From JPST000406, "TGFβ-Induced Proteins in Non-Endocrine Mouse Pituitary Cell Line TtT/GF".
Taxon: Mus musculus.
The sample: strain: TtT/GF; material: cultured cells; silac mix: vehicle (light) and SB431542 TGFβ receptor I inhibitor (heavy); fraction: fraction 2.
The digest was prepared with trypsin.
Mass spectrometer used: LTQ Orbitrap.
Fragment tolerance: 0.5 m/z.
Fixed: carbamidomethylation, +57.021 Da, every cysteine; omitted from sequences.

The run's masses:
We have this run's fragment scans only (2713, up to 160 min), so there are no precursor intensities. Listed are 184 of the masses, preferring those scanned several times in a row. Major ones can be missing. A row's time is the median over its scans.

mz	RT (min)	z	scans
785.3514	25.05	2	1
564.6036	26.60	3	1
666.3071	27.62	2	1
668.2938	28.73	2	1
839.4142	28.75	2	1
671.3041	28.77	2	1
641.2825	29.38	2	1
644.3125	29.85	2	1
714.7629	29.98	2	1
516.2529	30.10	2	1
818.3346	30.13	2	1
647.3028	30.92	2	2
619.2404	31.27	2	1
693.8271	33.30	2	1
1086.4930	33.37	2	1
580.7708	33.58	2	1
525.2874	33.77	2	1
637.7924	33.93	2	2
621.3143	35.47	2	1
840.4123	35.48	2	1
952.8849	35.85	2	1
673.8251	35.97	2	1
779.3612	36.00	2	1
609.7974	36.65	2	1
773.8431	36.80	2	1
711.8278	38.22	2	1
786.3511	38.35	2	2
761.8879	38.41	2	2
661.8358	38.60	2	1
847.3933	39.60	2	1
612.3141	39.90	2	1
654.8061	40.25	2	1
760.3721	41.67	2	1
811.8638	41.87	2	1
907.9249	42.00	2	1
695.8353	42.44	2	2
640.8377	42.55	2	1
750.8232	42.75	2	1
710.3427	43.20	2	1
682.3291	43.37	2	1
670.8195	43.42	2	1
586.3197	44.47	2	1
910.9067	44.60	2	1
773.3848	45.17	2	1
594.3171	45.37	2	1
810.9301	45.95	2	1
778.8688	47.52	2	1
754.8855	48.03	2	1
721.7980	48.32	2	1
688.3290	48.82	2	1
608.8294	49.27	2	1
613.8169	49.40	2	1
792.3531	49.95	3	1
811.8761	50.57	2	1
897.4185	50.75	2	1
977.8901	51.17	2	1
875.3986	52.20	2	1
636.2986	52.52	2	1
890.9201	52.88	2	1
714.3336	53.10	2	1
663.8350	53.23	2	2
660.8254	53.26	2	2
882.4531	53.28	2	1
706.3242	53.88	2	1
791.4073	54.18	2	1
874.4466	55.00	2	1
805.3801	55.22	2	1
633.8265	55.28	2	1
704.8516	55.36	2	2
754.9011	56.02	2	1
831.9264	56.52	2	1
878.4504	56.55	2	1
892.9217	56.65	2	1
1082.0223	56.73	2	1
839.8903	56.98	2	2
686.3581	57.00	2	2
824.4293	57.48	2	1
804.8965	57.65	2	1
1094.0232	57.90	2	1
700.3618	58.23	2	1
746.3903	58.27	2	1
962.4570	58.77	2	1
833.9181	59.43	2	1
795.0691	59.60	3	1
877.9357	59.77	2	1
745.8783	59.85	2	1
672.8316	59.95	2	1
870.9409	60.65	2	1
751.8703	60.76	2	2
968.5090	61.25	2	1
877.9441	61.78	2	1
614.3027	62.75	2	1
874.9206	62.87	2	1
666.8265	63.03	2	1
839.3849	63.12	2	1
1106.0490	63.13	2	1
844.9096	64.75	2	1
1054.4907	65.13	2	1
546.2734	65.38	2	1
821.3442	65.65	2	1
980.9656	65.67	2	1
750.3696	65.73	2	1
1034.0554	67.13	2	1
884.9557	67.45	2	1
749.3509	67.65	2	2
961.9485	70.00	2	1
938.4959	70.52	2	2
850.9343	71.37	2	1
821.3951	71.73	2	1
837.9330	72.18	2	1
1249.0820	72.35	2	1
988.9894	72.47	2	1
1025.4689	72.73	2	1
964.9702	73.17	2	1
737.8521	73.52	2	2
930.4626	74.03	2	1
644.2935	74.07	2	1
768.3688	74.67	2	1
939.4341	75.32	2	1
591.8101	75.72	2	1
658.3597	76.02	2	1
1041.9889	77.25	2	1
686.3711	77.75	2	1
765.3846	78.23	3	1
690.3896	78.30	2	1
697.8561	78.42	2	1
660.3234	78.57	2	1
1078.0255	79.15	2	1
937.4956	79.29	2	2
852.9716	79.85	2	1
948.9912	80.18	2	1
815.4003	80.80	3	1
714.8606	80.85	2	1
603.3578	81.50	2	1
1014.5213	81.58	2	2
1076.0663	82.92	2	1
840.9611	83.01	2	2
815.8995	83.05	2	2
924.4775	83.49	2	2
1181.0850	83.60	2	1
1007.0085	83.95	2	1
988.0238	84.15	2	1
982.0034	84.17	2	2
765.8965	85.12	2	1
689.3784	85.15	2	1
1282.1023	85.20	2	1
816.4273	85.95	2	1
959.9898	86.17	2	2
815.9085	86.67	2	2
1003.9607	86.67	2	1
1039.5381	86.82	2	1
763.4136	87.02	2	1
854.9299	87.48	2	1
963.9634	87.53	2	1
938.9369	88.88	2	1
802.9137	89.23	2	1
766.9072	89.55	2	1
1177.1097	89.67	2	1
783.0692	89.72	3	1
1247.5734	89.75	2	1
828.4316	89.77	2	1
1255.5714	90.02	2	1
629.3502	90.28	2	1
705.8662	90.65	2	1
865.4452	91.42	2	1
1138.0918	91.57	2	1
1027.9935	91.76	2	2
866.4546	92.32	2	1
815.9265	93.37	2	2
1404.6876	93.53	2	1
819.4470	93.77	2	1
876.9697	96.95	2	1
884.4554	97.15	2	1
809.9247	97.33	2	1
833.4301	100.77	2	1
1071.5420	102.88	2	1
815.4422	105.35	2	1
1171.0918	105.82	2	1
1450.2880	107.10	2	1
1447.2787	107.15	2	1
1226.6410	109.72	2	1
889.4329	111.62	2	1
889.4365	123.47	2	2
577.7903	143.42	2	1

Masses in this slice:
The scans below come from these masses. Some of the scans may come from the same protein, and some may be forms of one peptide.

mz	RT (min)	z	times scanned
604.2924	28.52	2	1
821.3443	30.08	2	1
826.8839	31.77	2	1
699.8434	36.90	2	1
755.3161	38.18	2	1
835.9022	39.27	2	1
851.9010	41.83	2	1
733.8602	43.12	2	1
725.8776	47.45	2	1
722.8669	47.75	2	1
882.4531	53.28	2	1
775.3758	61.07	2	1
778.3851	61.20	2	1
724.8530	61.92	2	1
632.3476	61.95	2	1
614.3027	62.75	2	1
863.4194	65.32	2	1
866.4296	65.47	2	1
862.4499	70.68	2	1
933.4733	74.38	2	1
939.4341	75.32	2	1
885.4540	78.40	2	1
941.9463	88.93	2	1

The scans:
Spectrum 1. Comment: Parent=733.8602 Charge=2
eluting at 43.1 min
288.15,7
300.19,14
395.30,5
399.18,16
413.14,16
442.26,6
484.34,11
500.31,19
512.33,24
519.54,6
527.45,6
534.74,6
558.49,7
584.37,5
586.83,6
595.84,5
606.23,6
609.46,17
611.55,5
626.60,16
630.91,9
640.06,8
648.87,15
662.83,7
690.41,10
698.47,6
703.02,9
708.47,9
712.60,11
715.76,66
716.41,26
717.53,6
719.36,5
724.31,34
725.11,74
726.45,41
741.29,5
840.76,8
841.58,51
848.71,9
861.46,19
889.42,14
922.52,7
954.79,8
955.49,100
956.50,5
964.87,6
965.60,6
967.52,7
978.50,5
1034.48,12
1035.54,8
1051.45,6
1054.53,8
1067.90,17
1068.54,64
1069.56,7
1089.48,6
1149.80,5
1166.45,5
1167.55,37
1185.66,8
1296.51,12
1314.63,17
First choice: VAEVLNDPESMEK[+6.0201]
Chance of being right: 99%
Fragment matches:
300.19 b3
395.30 y3-18
399.18 b4
413.14 y3
484.34 a5
500.31 y4
512.33 b5
534.74 y9^2
584.37 y10^2
609.46 b6-17
626.60 b6
640.06 y11-18^2
648.87 y11^2
708.47 y6-18
725.11 precursor-18^2
726.45 y6
741.29 b7
841.58 y7
955.49 y8
956.50 y8 iso1
967.52 b9
1051.45 y9-17
1054.53 b10
1068.54 y9
1069.56 y9 iso1
1167.55 y10
1185.66 b11
1296.51 y11
1314.63 b12

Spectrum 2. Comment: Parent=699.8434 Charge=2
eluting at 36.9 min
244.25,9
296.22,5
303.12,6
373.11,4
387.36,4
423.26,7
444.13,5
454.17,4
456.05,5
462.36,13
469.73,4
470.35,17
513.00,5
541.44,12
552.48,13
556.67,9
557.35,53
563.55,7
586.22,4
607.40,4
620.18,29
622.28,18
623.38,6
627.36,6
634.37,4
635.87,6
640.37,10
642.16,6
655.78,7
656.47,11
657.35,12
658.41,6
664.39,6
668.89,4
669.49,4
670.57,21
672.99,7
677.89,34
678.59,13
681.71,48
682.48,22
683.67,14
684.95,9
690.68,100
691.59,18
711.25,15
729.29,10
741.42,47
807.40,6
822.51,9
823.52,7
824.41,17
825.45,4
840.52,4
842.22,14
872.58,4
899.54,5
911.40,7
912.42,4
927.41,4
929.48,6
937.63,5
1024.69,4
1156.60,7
First choice: ELNDSVALSSSDR[+6.0201]
Chance of being right: 99%
Fragment matches:
296.22 y2
444.13 a4
454.17 b4-18
470.35 y4
541.44 b5-18
557.35 y5
640.37 b6-18
670.57 y6
690.68 precursor-18^2
711.25 b7-18
729.29 b7
741.42 y7
822.51 y8-18
824.41 b8-18
840.52 y8
911.40 b9-18
927.41 y9
929.48 b9
1024.69 y10-18
1156.60 y11

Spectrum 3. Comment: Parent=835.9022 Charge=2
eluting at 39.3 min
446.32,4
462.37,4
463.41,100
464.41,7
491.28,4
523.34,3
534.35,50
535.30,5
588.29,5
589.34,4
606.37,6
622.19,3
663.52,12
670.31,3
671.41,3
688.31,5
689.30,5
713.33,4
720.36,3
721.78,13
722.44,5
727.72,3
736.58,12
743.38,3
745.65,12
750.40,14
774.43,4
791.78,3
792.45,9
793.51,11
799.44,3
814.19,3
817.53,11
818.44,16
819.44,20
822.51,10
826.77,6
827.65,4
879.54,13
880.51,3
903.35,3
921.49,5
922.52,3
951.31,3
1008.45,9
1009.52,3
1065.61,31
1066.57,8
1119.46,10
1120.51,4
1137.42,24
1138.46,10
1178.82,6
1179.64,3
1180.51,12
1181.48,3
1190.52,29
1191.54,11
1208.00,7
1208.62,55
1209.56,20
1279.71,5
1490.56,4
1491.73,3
First choice: VEYTLGEESEAPGQR[+6.0201]
Chance of being right: 99%
Fragment matches:
446.32 y4-17
463.41 y4
464.41 y4 iso1
534.35 y5
535.30 y5 iso1
588.29 b5-18
606.37 b5
663.52 y6 or b6
721.78 y13^2
750.40 y7
774.43 b7-18
792.45 b7
879.54 y8
880.51 y8 iso1
903.35 b8-18
921.49 b8
922.52 b8 iso1
1008.45 y9 or b9
1065.61 y10
1066.57 y10 iso1
1119.46 b10-18
1120.51 b10-18 iso1
1137.42 b10
1138.46 b10 iso1
1178.82 y11
1179.64 y11 iso1
1190.52 b11-18
1191.54 b11-18 iso1
1208.62 b11
1209.56 b11 iso1
1279.71 y12
1490.56 b14
1491.73 b14 iso1

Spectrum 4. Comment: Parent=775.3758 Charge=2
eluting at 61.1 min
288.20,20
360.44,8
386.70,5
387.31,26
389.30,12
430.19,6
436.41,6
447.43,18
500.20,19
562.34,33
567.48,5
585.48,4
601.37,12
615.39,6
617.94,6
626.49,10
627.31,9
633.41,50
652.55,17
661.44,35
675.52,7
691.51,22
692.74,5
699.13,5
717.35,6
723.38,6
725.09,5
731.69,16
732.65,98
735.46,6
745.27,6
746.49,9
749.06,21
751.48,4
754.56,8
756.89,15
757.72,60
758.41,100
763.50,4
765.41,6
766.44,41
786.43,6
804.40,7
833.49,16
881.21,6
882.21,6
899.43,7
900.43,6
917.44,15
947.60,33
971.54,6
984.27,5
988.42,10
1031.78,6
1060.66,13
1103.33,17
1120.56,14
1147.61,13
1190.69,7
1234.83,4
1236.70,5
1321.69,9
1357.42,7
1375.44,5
First choice: DISSSLNSLADSNAR
Chance of being right: 99%
Fragment matches:
288.20 a3
360.44 y3
430.19 y4-17
447.43 y4
562.34 y5
585.48 b6-18
615.39 y6-18
617.94 y12^2
633.41 y6
652.55 y13-18^2
661.44 y13^2
717.35 b7
746.49 y7
766.44 precursor-18^2
786.43 b8-18
804.40 b8
833.49 y8
899.43 b9-18
917.44 b9
947.60 y9
971.54 b10-17
988.42 b10
1060.66 y10
1147.61 y11
1190.69 b12
1321.69 y13

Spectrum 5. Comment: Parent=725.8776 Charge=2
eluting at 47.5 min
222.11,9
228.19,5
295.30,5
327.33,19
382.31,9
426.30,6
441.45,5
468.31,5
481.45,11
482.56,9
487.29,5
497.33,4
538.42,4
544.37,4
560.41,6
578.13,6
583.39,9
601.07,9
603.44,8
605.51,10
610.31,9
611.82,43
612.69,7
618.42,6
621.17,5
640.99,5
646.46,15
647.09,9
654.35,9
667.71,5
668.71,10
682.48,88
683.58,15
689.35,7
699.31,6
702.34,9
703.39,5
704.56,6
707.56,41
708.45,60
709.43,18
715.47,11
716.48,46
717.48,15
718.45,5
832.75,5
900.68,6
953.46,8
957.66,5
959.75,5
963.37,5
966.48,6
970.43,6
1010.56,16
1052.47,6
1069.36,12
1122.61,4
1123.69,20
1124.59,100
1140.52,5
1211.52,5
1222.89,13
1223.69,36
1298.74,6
First choice: NLVNDDDAIVAASK[+6.0201]
Chance of being right: 99%
Fragment matches:
222.11 y2-18
228.19 b2
327.33 b3
382.31 y4
441.45 b4
481.45 y5
538.42 b5-18
603.44 y12-18^2
654.35 b6-17
716.48 precursor-18^2
953.46 b9-17
970.43 b9
1010.56 y10
1052.47 b10-17
1122.61 b11-18
1124.59 y11
1140.52 b11
1211.52 b12
1223.69 y12
1298.74 b13

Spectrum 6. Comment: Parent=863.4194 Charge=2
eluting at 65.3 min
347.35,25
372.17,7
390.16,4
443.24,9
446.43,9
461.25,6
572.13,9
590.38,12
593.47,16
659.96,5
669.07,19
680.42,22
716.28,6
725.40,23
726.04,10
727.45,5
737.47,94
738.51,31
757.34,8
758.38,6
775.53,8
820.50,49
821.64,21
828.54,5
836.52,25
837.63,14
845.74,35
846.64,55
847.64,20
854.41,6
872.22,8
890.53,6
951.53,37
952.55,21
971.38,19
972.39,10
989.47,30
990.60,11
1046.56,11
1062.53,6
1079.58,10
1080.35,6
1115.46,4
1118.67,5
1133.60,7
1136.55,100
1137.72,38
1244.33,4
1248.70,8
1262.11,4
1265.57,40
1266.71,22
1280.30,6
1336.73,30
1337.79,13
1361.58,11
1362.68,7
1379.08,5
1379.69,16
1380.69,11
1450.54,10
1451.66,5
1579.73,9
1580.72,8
First choice: EFLAEGQDVGSFVAEK
Chance of being right: 99%
Fragment matches:
347.35 y3
372.17 b3-18
390.16 b3
443.24 b4-18
446.43 y4
461.25 b4
590.38 b5
593.47 y5
659.96 y13-18^2
669.07 y13^2
680.42 y6
725.40 y14^2
737.47 y7
738.51 y7 iso1
757.34 b7-18
775.53 b7
836.52 y8
837.63 y8 iso1
854.41 precursor-18^2
890.53 b8
951.53 y9
952.55 y9 iso1
989.47 b9
990.60 b9 iso1
1046.56 b10
1062.53 y10-17
1079.58 y10
1115.46 b11-18
1118.67 y11-18
1133.60 b11
1136.55 y11
1137.72 y11 iso1
1248.70 y12-17
1265.57 y12
1266.71 y12 iso1
1336.73 y13
1337.79 y13 iso1
1379.69 b13
1380.69 b13 iso1
1579.73 b15
1580.72 b15 iso1

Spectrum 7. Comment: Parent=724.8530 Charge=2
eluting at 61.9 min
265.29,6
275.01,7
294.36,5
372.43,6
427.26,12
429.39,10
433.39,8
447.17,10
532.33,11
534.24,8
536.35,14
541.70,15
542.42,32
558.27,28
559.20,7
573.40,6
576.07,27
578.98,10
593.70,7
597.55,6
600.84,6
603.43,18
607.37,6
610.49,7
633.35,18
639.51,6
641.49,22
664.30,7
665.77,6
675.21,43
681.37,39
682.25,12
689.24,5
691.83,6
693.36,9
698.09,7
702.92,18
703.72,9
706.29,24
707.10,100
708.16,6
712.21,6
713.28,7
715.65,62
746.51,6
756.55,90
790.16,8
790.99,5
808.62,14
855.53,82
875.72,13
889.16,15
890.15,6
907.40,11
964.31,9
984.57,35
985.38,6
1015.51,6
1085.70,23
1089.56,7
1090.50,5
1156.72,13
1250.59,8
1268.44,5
First choice: EYATEVDVDFVR[+6.0201]
Chance of being right: 99%
Fragment matches:
265.29 a2
427.26 y3
447.17 b4-18
542.42 y4
578.98 y10^2
641.49 y5
693.36 b6
715.65 precursor-18^2
756.55 y6
855.53 y7
907.40 b8
984.57 y8
985.38 y8 iso1
1085.70 y9
1156.72 y10
1250.59 b11-18

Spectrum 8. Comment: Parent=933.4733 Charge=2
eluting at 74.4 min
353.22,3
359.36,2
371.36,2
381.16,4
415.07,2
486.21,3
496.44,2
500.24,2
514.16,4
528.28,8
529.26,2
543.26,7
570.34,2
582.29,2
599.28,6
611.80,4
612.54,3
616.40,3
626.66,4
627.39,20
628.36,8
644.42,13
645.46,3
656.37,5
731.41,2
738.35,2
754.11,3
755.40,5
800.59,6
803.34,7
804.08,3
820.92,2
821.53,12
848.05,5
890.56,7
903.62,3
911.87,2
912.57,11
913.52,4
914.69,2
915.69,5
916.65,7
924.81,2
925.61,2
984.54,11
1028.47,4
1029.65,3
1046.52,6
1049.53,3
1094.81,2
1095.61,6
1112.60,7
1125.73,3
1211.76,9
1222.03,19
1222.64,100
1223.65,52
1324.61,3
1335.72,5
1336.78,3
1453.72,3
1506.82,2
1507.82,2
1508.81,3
First choice: LFVGNLPPDITEEEMR[+6.0201]
Chance of being right: 99%
Fragment matches:
570.34 y4
611.80 y10^2
616.40 a6
627.39 b6-17
628.36 b6-17 iso1
644.42 b6
645.46 b6 iso1
754.11 y13^2
800.59 y6
821.53 b8-17
1028.47 y8
1029.65 y8 iso1
1049.53 b10-17
1125.73 y9
1222.64 y10
1223.65 y10 iso1
1335.72 y11
1336.78 y11 iso1
1506.82 y13
1507.82 y13 iso1

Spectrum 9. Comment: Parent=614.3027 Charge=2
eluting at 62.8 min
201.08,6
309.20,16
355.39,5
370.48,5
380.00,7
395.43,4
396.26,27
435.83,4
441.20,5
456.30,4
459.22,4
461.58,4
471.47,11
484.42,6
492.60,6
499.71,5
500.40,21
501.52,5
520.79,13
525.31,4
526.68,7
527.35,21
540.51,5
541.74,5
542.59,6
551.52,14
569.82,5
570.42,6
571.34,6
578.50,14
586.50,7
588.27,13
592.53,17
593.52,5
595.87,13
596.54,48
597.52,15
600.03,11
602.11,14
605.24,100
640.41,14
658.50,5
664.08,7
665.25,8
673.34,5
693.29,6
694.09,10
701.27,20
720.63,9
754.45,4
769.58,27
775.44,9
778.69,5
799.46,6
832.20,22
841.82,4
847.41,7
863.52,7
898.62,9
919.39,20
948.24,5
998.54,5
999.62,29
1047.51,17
First choice: DITEEIMSGAR[+6.0201]
Chance of being right: 99%
Fragment matches:
201.08 a2
309.20 y3
396.26 y4
441.20 b4-18
459.22 b4
500.40 y9^2
527.35 y5
570.42 b5-18
588.27 b5
605.24 precursor-18^2
640.41 y6
673.34 a6
701.27 b6
769.58 y7
898.62 y8
919.39 b8
999.62 y9
1047.51 b10

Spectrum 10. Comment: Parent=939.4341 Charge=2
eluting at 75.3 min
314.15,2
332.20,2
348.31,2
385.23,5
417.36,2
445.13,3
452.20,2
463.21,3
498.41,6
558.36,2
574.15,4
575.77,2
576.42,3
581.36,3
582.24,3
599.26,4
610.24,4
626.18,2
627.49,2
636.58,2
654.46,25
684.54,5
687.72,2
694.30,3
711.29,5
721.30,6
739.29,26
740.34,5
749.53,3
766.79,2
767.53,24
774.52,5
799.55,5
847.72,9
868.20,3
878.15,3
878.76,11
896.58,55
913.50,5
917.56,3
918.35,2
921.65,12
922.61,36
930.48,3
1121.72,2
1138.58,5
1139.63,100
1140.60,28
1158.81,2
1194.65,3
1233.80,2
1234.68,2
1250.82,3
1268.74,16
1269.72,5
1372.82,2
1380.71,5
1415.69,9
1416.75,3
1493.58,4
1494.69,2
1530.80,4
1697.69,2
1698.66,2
First choice: ALYDFEPENDGELGFR[+6.0201]
Chance of being right: 99%
Fragment matches:
348.31 b3
385.23 y3
445.13 b4-18
463.21 b4
498.41 y4
610.24 b5
627.49 y5
684.54 y6
711.29 a6
721.30 b6-18
739.29 b6
740.34 b6 iso1
799.55 y7
847.72 y14^2
896.58 y8-17
913.50 y8
930.48 precursor-18^2
1121.72 y10-18
1139.63 y10
1140.60 y10 iso1
1194.65 b10
1234.68 b11-17
1268.74 y11
1269.72 y11 iso1
1380.71 b12
1415.69 y12
1416.75 y12 iso1
1493.58 b13
1494.69 b13 iso1
1530.80 y13
1697.69 b15
1698.66 b15 iso1

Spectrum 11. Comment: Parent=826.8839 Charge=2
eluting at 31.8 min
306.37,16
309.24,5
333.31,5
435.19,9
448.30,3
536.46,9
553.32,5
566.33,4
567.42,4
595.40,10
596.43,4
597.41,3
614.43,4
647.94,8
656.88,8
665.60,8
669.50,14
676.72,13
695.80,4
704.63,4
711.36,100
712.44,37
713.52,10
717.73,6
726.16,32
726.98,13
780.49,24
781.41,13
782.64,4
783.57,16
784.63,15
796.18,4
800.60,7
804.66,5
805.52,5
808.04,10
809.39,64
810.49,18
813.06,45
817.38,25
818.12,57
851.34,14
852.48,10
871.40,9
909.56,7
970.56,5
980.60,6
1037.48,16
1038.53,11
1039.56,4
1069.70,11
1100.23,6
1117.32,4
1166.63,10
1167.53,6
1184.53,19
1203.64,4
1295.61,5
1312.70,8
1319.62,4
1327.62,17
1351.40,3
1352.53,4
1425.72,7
First choice: QVIQDCEDENIQR[+6.0201]
Chance of being right: 99%
Fragment matches:
309.24 y2
536.46 y4
566.33 b5-18
656.88 y10^2
665.60 y5
780.49 y6
781.41 y6 iso1
818.12 precursor-18^2
909.56 y7
970.56 b8-18
1069.70 y8
1117.32 b9
1166.63 y9-18
1184.53 y9
1203.64 a10
1295.61 y10-17
1312.70 y10
1327.62 b11-17
1425.72 y11

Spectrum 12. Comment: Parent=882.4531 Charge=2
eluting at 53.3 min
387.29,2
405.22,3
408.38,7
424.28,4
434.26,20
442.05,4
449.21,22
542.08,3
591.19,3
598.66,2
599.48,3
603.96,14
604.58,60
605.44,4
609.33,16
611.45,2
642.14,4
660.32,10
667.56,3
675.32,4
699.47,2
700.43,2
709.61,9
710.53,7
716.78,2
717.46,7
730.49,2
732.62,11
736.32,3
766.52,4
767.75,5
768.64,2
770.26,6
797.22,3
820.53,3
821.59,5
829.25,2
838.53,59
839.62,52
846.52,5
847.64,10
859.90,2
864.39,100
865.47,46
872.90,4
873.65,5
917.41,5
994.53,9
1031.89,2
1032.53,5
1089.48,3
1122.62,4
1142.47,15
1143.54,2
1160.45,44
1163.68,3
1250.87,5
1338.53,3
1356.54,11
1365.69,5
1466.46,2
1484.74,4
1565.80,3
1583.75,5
First choice: AVEVDQQFDGAPVQVR[+6.0201]
Chance of being right: 99%
Fragment matches:
408.38 y3
424.28 y8^2
604.58 y5
605.44 y5 iso1
642.14 b6
675.32 y6
732.62 y7
770.26 b7
847.64 y8
873.65 precursor-18^2
917.41 b8
994.53 y9
1032.53 b9
1089.48 b10
1122.62 y10
1142.47 b11-18
1160.45 b11
1338.53 b13-18
1356.54 b13
1365.69 y12
1484.74 b14
1565.80 b15-18
1583.75 b15

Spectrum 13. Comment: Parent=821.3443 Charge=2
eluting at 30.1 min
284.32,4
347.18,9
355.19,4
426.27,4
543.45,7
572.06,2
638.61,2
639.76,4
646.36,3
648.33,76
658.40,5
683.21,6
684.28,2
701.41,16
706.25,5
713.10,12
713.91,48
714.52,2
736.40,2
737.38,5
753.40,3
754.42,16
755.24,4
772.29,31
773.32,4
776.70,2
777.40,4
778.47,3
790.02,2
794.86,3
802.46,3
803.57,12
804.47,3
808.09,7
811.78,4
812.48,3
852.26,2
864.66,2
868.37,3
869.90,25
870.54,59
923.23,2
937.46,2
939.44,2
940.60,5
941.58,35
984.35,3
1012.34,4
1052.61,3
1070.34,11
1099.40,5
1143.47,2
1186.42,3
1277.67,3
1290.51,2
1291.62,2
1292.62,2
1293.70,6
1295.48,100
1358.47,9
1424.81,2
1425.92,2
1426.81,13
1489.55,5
First choice: SQMPQEAPDDSGDMK[+6.0201]
Chance of being right: 99%
Fragment matches:
284.32 y2
347.18 b3
426.27 b4-18
543.45 y5
648.33 y12^2
658.40 y6
683.21 b6-18
701.41 b6
713.91 y13^2
754.42 b7-18
772.29 b7
812.48 precursor-18^2
870.54 y8
941.58 y9
984.35 b9
1070.34 y10
1099.40 b10
1186.42 b11
1277.67 y12-18
1295.48 y12
1358.47 b13
1426.81 y13
1489.55 b14

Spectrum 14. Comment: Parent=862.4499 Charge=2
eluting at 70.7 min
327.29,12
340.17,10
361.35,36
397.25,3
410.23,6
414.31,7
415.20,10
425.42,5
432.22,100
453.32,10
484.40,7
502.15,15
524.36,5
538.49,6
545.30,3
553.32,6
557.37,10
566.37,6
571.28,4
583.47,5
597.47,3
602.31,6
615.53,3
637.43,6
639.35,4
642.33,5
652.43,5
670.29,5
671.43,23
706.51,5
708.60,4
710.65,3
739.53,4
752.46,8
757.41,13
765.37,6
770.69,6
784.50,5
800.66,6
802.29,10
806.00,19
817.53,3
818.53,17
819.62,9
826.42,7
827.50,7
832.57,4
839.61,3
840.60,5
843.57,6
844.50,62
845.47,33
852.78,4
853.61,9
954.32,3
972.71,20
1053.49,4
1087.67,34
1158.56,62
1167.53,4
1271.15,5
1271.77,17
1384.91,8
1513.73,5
First choice: IPELLADDSVNFQTR[+6.0201]
Chance of being right: 99%
Fragment matches:
340.17 b3
410.23 y3
425.42 a4
453.32 b4
538.49 a5
557.37 y4
566.37 b5
637.43 b6
671.43 y5
752.46 b7
757.41 y13^2
806.00 y14^2
840.60 y7-17
853.61 precursor-18^2
972.71 y8
1053.49 b10
1087.67 y9
1158.56 y10
1167.53 b11
1271.77 y11
1384.91 y12
1513.73 y13

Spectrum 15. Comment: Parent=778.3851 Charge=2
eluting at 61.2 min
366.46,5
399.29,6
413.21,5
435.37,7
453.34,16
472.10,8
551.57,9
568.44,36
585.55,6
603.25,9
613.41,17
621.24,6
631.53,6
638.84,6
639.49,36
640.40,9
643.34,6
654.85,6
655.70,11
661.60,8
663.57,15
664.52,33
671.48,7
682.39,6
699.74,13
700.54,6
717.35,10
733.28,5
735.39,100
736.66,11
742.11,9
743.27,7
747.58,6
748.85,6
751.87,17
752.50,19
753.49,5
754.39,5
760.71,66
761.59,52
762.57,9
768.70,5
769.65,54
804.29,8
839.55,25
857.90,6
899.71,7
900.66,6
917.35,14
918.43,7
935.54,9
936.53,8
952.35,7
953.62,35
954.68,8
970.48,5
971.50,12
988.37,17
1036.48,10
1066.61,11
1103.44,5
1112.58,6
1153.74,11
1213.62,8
Against scan 4, the neutral mass is about 6.02 Da heavier. Shared peaks include scan 4's b7, b8, b9 and b10. Shifted by that mass: scan 4's y3 to 366.46, y4 to 453.34, y5 to 568.44, y6 to 639.49, y7 to 752.50.
First choice: DISSSLNSLADSNAR[+6.0201]
Chance of being right: 99%
Fragment matches:
366.46 y3
435.37 y4-18
453.34 y4
472.10 b5-18
568.44 y5
585.55 b6-18
603.25 b6
639.49 y6
640.40 y6 iso1
664.52 y13^2
717.35 b7
752.50 y7
753.49 y7 iso1
769.65 precursor-18^2
804.29 b8
839.55 y8
917.35 b9
918.43 b9 iso1
935.54 y9-18
953.62 y9
954.68 y9 iso1
970.48 b10-18
971.50 b10-17
988.37 b10
1066.61 y10
1103.44 b11
1153.74 y11

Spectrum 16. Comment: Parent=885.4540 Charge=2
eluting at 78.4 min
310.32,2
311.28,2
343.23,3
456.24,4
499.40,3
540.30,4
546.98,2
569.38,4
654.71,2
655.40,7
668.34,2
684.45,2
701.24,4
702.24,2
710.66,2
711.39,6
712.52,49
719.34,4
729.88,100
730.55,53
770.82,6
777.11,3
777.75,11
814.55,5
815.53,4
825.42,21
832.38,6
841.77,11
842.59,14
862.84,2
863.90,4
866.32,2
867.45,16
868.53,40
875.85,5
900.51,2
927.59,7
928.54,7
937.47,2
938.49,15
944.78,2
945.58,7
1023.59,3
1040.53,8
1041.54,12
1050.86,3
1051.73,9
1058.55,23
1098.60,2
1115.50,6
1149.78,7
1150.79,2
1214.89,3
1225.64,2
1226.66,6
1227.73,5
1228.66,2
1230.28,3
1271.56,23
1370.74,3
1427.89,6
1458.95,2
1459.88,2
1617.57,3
First choice: NDLGVGYLLLGDNDSAK[+6.0201]
Chance of being right: 99%
Fragment matches:
343.23 b3
499.40 b5
540.30 y5
655.40 y6
701.24 b7-18
712.52 y7
719.34 b7
814.55 b8-18
825.42 y8
832.38 b8
927.59 b9-18
938.49 y9
945.58 b9
1040.53 b10-18
1041.54 b10-17
1051.73 y10
1058.55 b10
1098.60 b11-17
1115.50 b11
1271.56 y12
1370.74 y13
1427.89 y14

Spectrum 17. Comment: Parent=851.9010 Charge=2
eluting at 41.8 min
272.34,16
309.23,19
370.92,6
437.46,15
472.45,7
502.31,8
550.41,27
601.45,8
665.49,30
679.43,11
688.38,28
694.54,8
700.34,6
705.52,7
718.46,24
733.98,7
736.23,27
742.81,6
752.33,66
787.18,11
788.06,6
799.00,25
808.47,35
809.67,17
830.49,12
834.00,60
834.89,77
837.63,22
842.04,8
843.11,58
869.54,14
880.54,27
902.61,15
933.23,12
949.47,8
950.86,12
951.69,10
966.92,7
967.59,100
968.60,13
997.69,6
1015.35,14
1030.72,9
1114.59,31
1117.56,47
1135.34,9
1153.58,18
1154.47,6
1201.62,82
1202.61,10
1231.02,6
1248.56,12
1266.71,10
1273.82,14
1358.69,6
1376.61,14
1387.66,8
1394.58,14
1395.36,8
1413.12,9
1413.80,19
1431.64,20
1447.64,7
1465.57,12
First choice: LSDGESFSQSDLQAGR[+6.0201]
Chance of being right: 99%
Fragment matches:
309.23 y3
437.46 y4
502.31 b5
550.41 y5
601.45 y11^2
665.49 y6
694.54 y13^2
718.46 b7-18
736.23 b7
742.81 y14-18^2
752.33 y7
843.11 precursor-18^2
880.54 y8
949.47 y9-18
967.59 y9
968.60 y9 iso1
1114.59 y10
1153.58 b11
1154.47 b11 iso1
1201.62 y11
1202.61 y11 iso1
1248.56 b12-18
1266.71 b12
1376.61 b13-18
1387.66 y13
1394.58 b13
1447.64 b14-18
1465.57 b14

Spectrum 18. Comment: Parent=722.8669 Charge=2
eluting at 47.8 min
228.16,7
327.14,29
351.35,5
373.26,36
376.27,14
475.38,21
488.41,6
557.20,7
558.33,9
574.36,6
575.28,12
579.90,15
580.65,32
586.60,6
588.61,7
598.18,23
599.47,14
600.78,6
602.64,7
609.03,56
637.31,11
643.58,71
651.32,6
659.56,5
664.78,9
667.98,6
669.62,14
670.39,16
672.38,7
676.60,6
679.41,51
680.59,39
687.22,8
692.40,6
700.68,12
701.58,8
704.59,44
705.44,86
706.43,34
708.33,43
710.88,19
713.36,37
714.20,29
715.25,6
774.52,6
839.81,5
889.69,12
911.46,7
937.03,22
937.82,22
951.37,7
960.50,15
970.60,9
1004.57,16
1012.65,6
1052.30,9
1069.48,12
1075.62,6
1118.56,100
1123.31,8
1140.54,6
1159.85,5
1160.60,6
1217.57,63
Relative to scan 5, the neutral mass is about 6.02 Da lighter. Recurring here: that scan's b2, b3, b9 and b11. Moved by the same mass: scan 5's y4 to 376.27, y5 to 475.38, y10 to 1004.57, y11 to 1118.56, y12 to 1217.57.
First choice: NLVNDDDAIVAASK
Chance of being right: 99%
Fragment matches:
228.16 b2
327.14 b3
376.27 y4
475.38 y5
588.61 y6
659.56 y7
774.52 y8
889.69 y9
970.60 b9
1004.57 y10
1069.48 b10
1118.56 y11
1140.54 b11
1217.57 y12

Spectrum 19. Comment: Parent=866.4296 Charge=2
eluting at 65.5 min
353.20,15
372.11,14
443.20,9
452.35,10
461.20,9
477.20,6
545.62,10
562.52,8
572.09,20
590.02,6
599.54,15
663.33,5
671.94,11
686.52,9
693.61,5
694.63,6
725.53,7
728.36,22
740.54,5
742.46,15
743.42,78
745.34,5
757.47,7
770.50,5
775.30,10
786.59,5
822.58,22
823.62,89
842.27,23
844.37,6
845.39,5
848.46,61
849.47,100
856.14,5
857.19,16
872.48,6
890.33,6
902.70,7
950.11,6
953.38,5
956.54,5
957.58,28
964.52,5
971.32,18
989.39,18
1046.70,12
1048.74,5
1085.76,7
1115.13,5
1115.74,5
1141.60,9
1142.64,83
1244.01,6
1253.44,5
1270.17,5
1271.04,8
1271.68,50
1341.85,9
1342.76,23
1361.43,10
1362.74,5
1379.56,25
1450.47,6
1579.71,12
Compared with scan 6, this peptide measures about 6.02 Da heavier. Shared peaks include scan 6's b4, b7, b8, b9, b10, b13 and b15. Shifted by that mass: that scan's y3 to 353.20, y4 to 452.35, y5 to 599.54, y6 to 686.52, y7 to 743.42.
First choice: EFLAEGQDVGSFVAEK[+6.0201]
Chance of being right: 99%
Fragment matches:
353.20 y3
372.11 b3-18
443.20 b4-18
452.35 y4
461.20 b4
572.09 y11^2 or b5-18
599.54 y5
671.94 y13^2
686.52 y6
725.53 y7-18
728.36 y14^2
743.42 y7
757.47 b7-18
775.30 b7
872.48 b8-18
890.33 b8
957.58 y9
971.32 b9-18
989.39 b9
1046.70 b10
1085.76 y10
1115.74 b11-18
1142.64 y11
1271.68 y12
1342.76 y13
1362.74 b13-17
1379.56 b13
1579.71 b15

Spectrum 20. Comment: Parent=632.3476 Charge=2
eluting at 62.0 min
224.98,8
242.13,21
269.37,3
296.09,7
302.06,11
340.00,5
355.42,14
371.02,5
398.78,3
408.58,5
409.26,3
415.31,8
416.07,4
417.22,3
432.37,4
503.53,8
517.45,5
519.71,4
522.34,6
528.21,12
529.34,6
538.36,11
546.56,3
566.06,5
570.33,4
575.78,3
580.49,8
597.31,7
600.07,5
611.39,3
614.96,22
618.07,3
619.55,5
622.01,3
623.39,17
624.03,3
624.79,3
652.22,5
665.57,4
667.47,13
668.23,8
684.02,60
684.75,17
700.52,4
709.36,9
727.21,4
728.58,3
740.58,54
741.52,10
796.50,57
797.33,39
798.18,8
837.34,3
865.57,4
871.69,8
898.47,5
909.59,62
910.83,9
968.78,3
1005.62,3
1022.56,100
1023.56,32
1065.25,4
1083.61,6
First choice: IQLLEEELDR[+6.0201]
Chance of being right: 99%
Fragment matches:
242.13 b2
355.42 b3
398.78 y6^2
409.26 y3
538.36 y4
580.49 b5-17
623.39 precursor-18^2
667.47 y5
796.50 y6
909.59 y7
968.78 b8
1005.62 y8-17
1022.56 y8
1023.56 y8 iso1
1083.61 b9

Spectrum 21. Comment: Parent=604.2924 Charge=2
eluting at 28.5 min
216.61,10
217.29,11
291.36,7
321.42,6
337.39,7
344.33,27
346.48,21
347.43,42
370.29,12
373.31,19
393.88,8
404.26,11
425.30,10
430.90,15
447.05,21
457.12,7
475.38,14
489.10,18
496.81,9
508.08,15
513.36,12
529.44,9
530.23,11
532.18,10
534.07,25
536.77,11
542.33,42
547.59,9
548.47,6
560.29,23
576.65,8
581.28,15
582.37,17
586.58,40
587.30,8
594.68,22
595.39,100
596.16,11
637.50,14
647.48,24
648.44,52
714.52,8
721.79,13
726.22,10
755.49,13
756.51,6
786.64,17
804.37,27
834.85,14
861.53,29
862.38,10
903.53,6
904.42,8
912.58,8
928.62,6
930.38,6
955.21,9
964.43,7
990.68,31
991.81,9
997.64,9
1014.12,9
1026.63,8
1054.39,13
First choice: SEETLDEGPPK[+6.0201]
Chance of being right: 98%
Fragment matches:
217.29 b2
347.43 y3
404.26 y4
542.33 b5-18
560.29 b5
595.39 precursor-18^2
648.44 y6
804.37 b7
861.53 b8
930.38 a9

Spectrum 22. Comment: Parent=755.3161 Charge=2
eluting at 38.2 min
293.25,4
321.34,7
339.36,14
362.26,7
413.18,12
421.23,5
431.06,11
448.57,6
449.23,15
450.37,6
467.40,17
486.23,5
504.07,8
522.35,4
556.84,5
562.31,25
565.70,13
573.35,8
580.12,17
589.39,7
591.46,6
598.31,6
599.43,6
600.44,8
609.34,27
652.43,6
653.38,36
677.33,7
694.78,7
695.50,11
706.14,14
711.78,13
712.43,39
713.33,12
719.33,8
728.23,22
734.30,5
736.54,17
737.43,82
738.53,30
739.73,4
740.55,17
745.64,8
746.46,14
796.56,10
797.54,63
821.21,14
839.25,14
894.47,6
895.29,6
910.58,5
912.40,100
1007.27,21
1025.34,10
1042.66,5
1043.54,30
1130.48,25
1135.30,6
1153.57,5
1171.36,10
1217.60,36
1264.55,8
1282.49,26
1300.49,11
First choice: EYSSMDGSWQEGK[+6.0201]
Chance of being right: 99%
Fragment matches:
293.25 b2
321.34 y3-18
339.36 y3
362.26 b3-18
449.23 b4-18
467.40 y4 or b4
522.35 y9^2
556.84 y10-18^2
598.31 b5
600.44 y11-18^2
609.34 y11^2
653.38 y5
740.55 y6
746.46 precursor-18^2
797.54 y7
894.47 y8-18
912.40 y8
1043.54 y9
1130.48 y10
1153.57 b10-18
1217.60 y11
1300.49 b11

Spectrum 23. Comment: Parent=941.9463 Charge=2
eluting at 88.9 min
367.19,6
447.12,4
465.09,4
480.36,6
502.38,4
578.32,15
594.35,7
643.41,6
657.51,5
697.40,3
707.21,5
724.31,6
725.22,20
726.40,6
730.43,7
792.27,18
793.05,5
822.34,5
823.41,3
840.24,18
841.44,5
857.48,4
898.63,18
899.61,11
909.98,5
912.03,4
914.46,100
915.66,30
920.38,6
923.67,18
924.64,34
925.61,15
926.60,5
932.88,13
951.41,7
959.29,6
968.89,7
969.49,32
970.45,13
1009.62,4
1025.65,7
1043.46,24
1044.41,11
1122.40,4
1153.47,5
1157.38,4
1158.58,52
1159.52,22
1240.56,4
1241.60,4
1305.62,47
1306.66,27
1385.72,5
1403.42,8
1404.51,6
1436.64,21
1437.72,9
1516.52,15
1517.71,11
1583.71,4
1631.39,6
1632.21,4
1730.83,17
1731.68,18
First choice: ADIFMFDEPSSYLDVK[+6.0201]
Chance of being right: 99%
Fragment matches:
367.19 y3
447.12 b4
480.36 y4
578.32 b5
643.41 y5
697.40 a6
707.21 b6-18
725.22 b6
726.40 b6 iso1
730.43 y6
792.27 y13^2
822.34 b7-18
840.24 b7
841.44 b7 iso1
914.46 y8
932.88 precursor-18^2
951.41 b8-18
969.49 b8
970.45 b8 iso1
1025.65 y9-18
1043.46 y9
1044.41 y9 iso1
1153.47 b10
1158.58 y10
1159.52 y10 iso1
1240.56 b11
1305.62 y11
1306.66 y11 iso1
1385.72 b12-18
1403.42 b12
1404.51 b12 iso1
1436.64 y12
1437.72 y12 iso1
1516.52 b13
1517.71 b13 iso1
1583.71 y13
1730.83 b15
1731.68 b15 iso1

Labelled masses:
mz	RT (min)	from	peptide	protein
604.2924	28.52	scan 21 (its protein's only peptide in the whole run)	SEETLDEGPPK[+6.0201]	Fkbp3 (rests on one peptide)
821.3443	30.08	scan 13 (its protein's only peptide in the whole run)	SQMPQEAPDDSGDMK[+6.0201]	Rai14 (rests on one peptide)
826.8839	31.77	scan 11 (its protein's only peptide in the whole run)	QVIQDCEDENIQR[+6.0201]	Itga1 (rests on one peptide)
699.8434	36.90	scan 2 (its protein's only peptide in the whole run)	ELNDSVALSSSDR[+6.0201]	Nup155 (rests on one peptide)
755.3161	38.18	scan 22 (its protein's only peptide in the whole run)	EYSSMDGSWQEGK[+6.0201]	Sgpl1 (rests on one peptide)
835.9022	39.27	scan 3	VEYTLGEESEAPGQR[+6.0201]	Eif4g1
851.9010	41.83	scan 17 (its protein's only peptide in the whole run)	LSDGESFSQSDLQAGR[+6.0201]	Cspg4 (rests on one peptide)
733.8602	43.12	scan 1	VAEVLNDPESMEK[+6.0201]	Klc1
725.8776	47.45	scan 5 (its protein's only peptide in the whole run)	NLVNDDDAIVAASK[+6.0201]	Ube3a (rests on one peptide)
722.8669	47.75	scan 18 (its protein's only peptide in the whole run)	NLVNDDDAIVAASK	Ube3a (rests on one peptide)
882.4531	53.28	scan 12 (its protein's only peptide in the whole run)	AVEVDQQFDGAPVQVR[+6.0201]	Avil (rests on one peptide)
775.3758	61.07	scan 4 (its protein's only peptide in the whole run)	DISSSLNSLADSNAR	Mta2 (rests on one peptide)
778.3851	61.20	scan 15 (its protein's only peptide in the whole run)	DISSSLNSLADSNAR[+6.0201]	Mta2 (rests on one peptide)
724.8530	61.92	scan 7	EYATEVDVDFVR[+6.0201]	Ap2b1 (or a close relative)
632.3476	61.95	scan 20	IQLLEEELDR[+6.0201]	Tpm4
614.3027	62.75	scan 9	DITEEIMSGAR[+6.0201]	Eif4g1
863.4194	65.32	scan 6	EFLAEGQDVGSFVAEK	Eif4g1
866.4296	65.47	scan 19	EFLAEGQDVGSFVAEK[+6.0201]	Eif4g1
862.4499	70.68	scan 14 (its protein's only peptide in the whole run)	IPELLADDSVNFQTR[+6.0201]	Serpinb9b (rests on one peptide)
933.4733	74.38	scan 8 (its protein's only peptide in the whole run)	LFVGNLPPDITEEEMR[+6.0201]	Nono (rests on one peptide)
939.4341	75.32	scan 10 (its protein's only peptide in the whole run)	ALYDFEPENDGELGFR[+6.0201]	Sh3gl1 (rests on one peptide)
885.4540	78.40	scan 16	NDLGVGYLLLGDNDSAK[+6.0201]	Asph
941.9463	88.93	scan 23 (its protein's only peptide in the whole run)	ADIFMFDEPSSYLDVK[+6.0201]	Abce1 (rests on one peptide)

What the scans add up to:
- Scans 3, 6, 9 and 19: 3 peptides of Eukaryotic translation initiation factor 4 gamma 1 (Eif4g1, Q6NZJ6). These scans cover residues 198-208, 1405-1420 and 1422-1436 of its 1600 residues.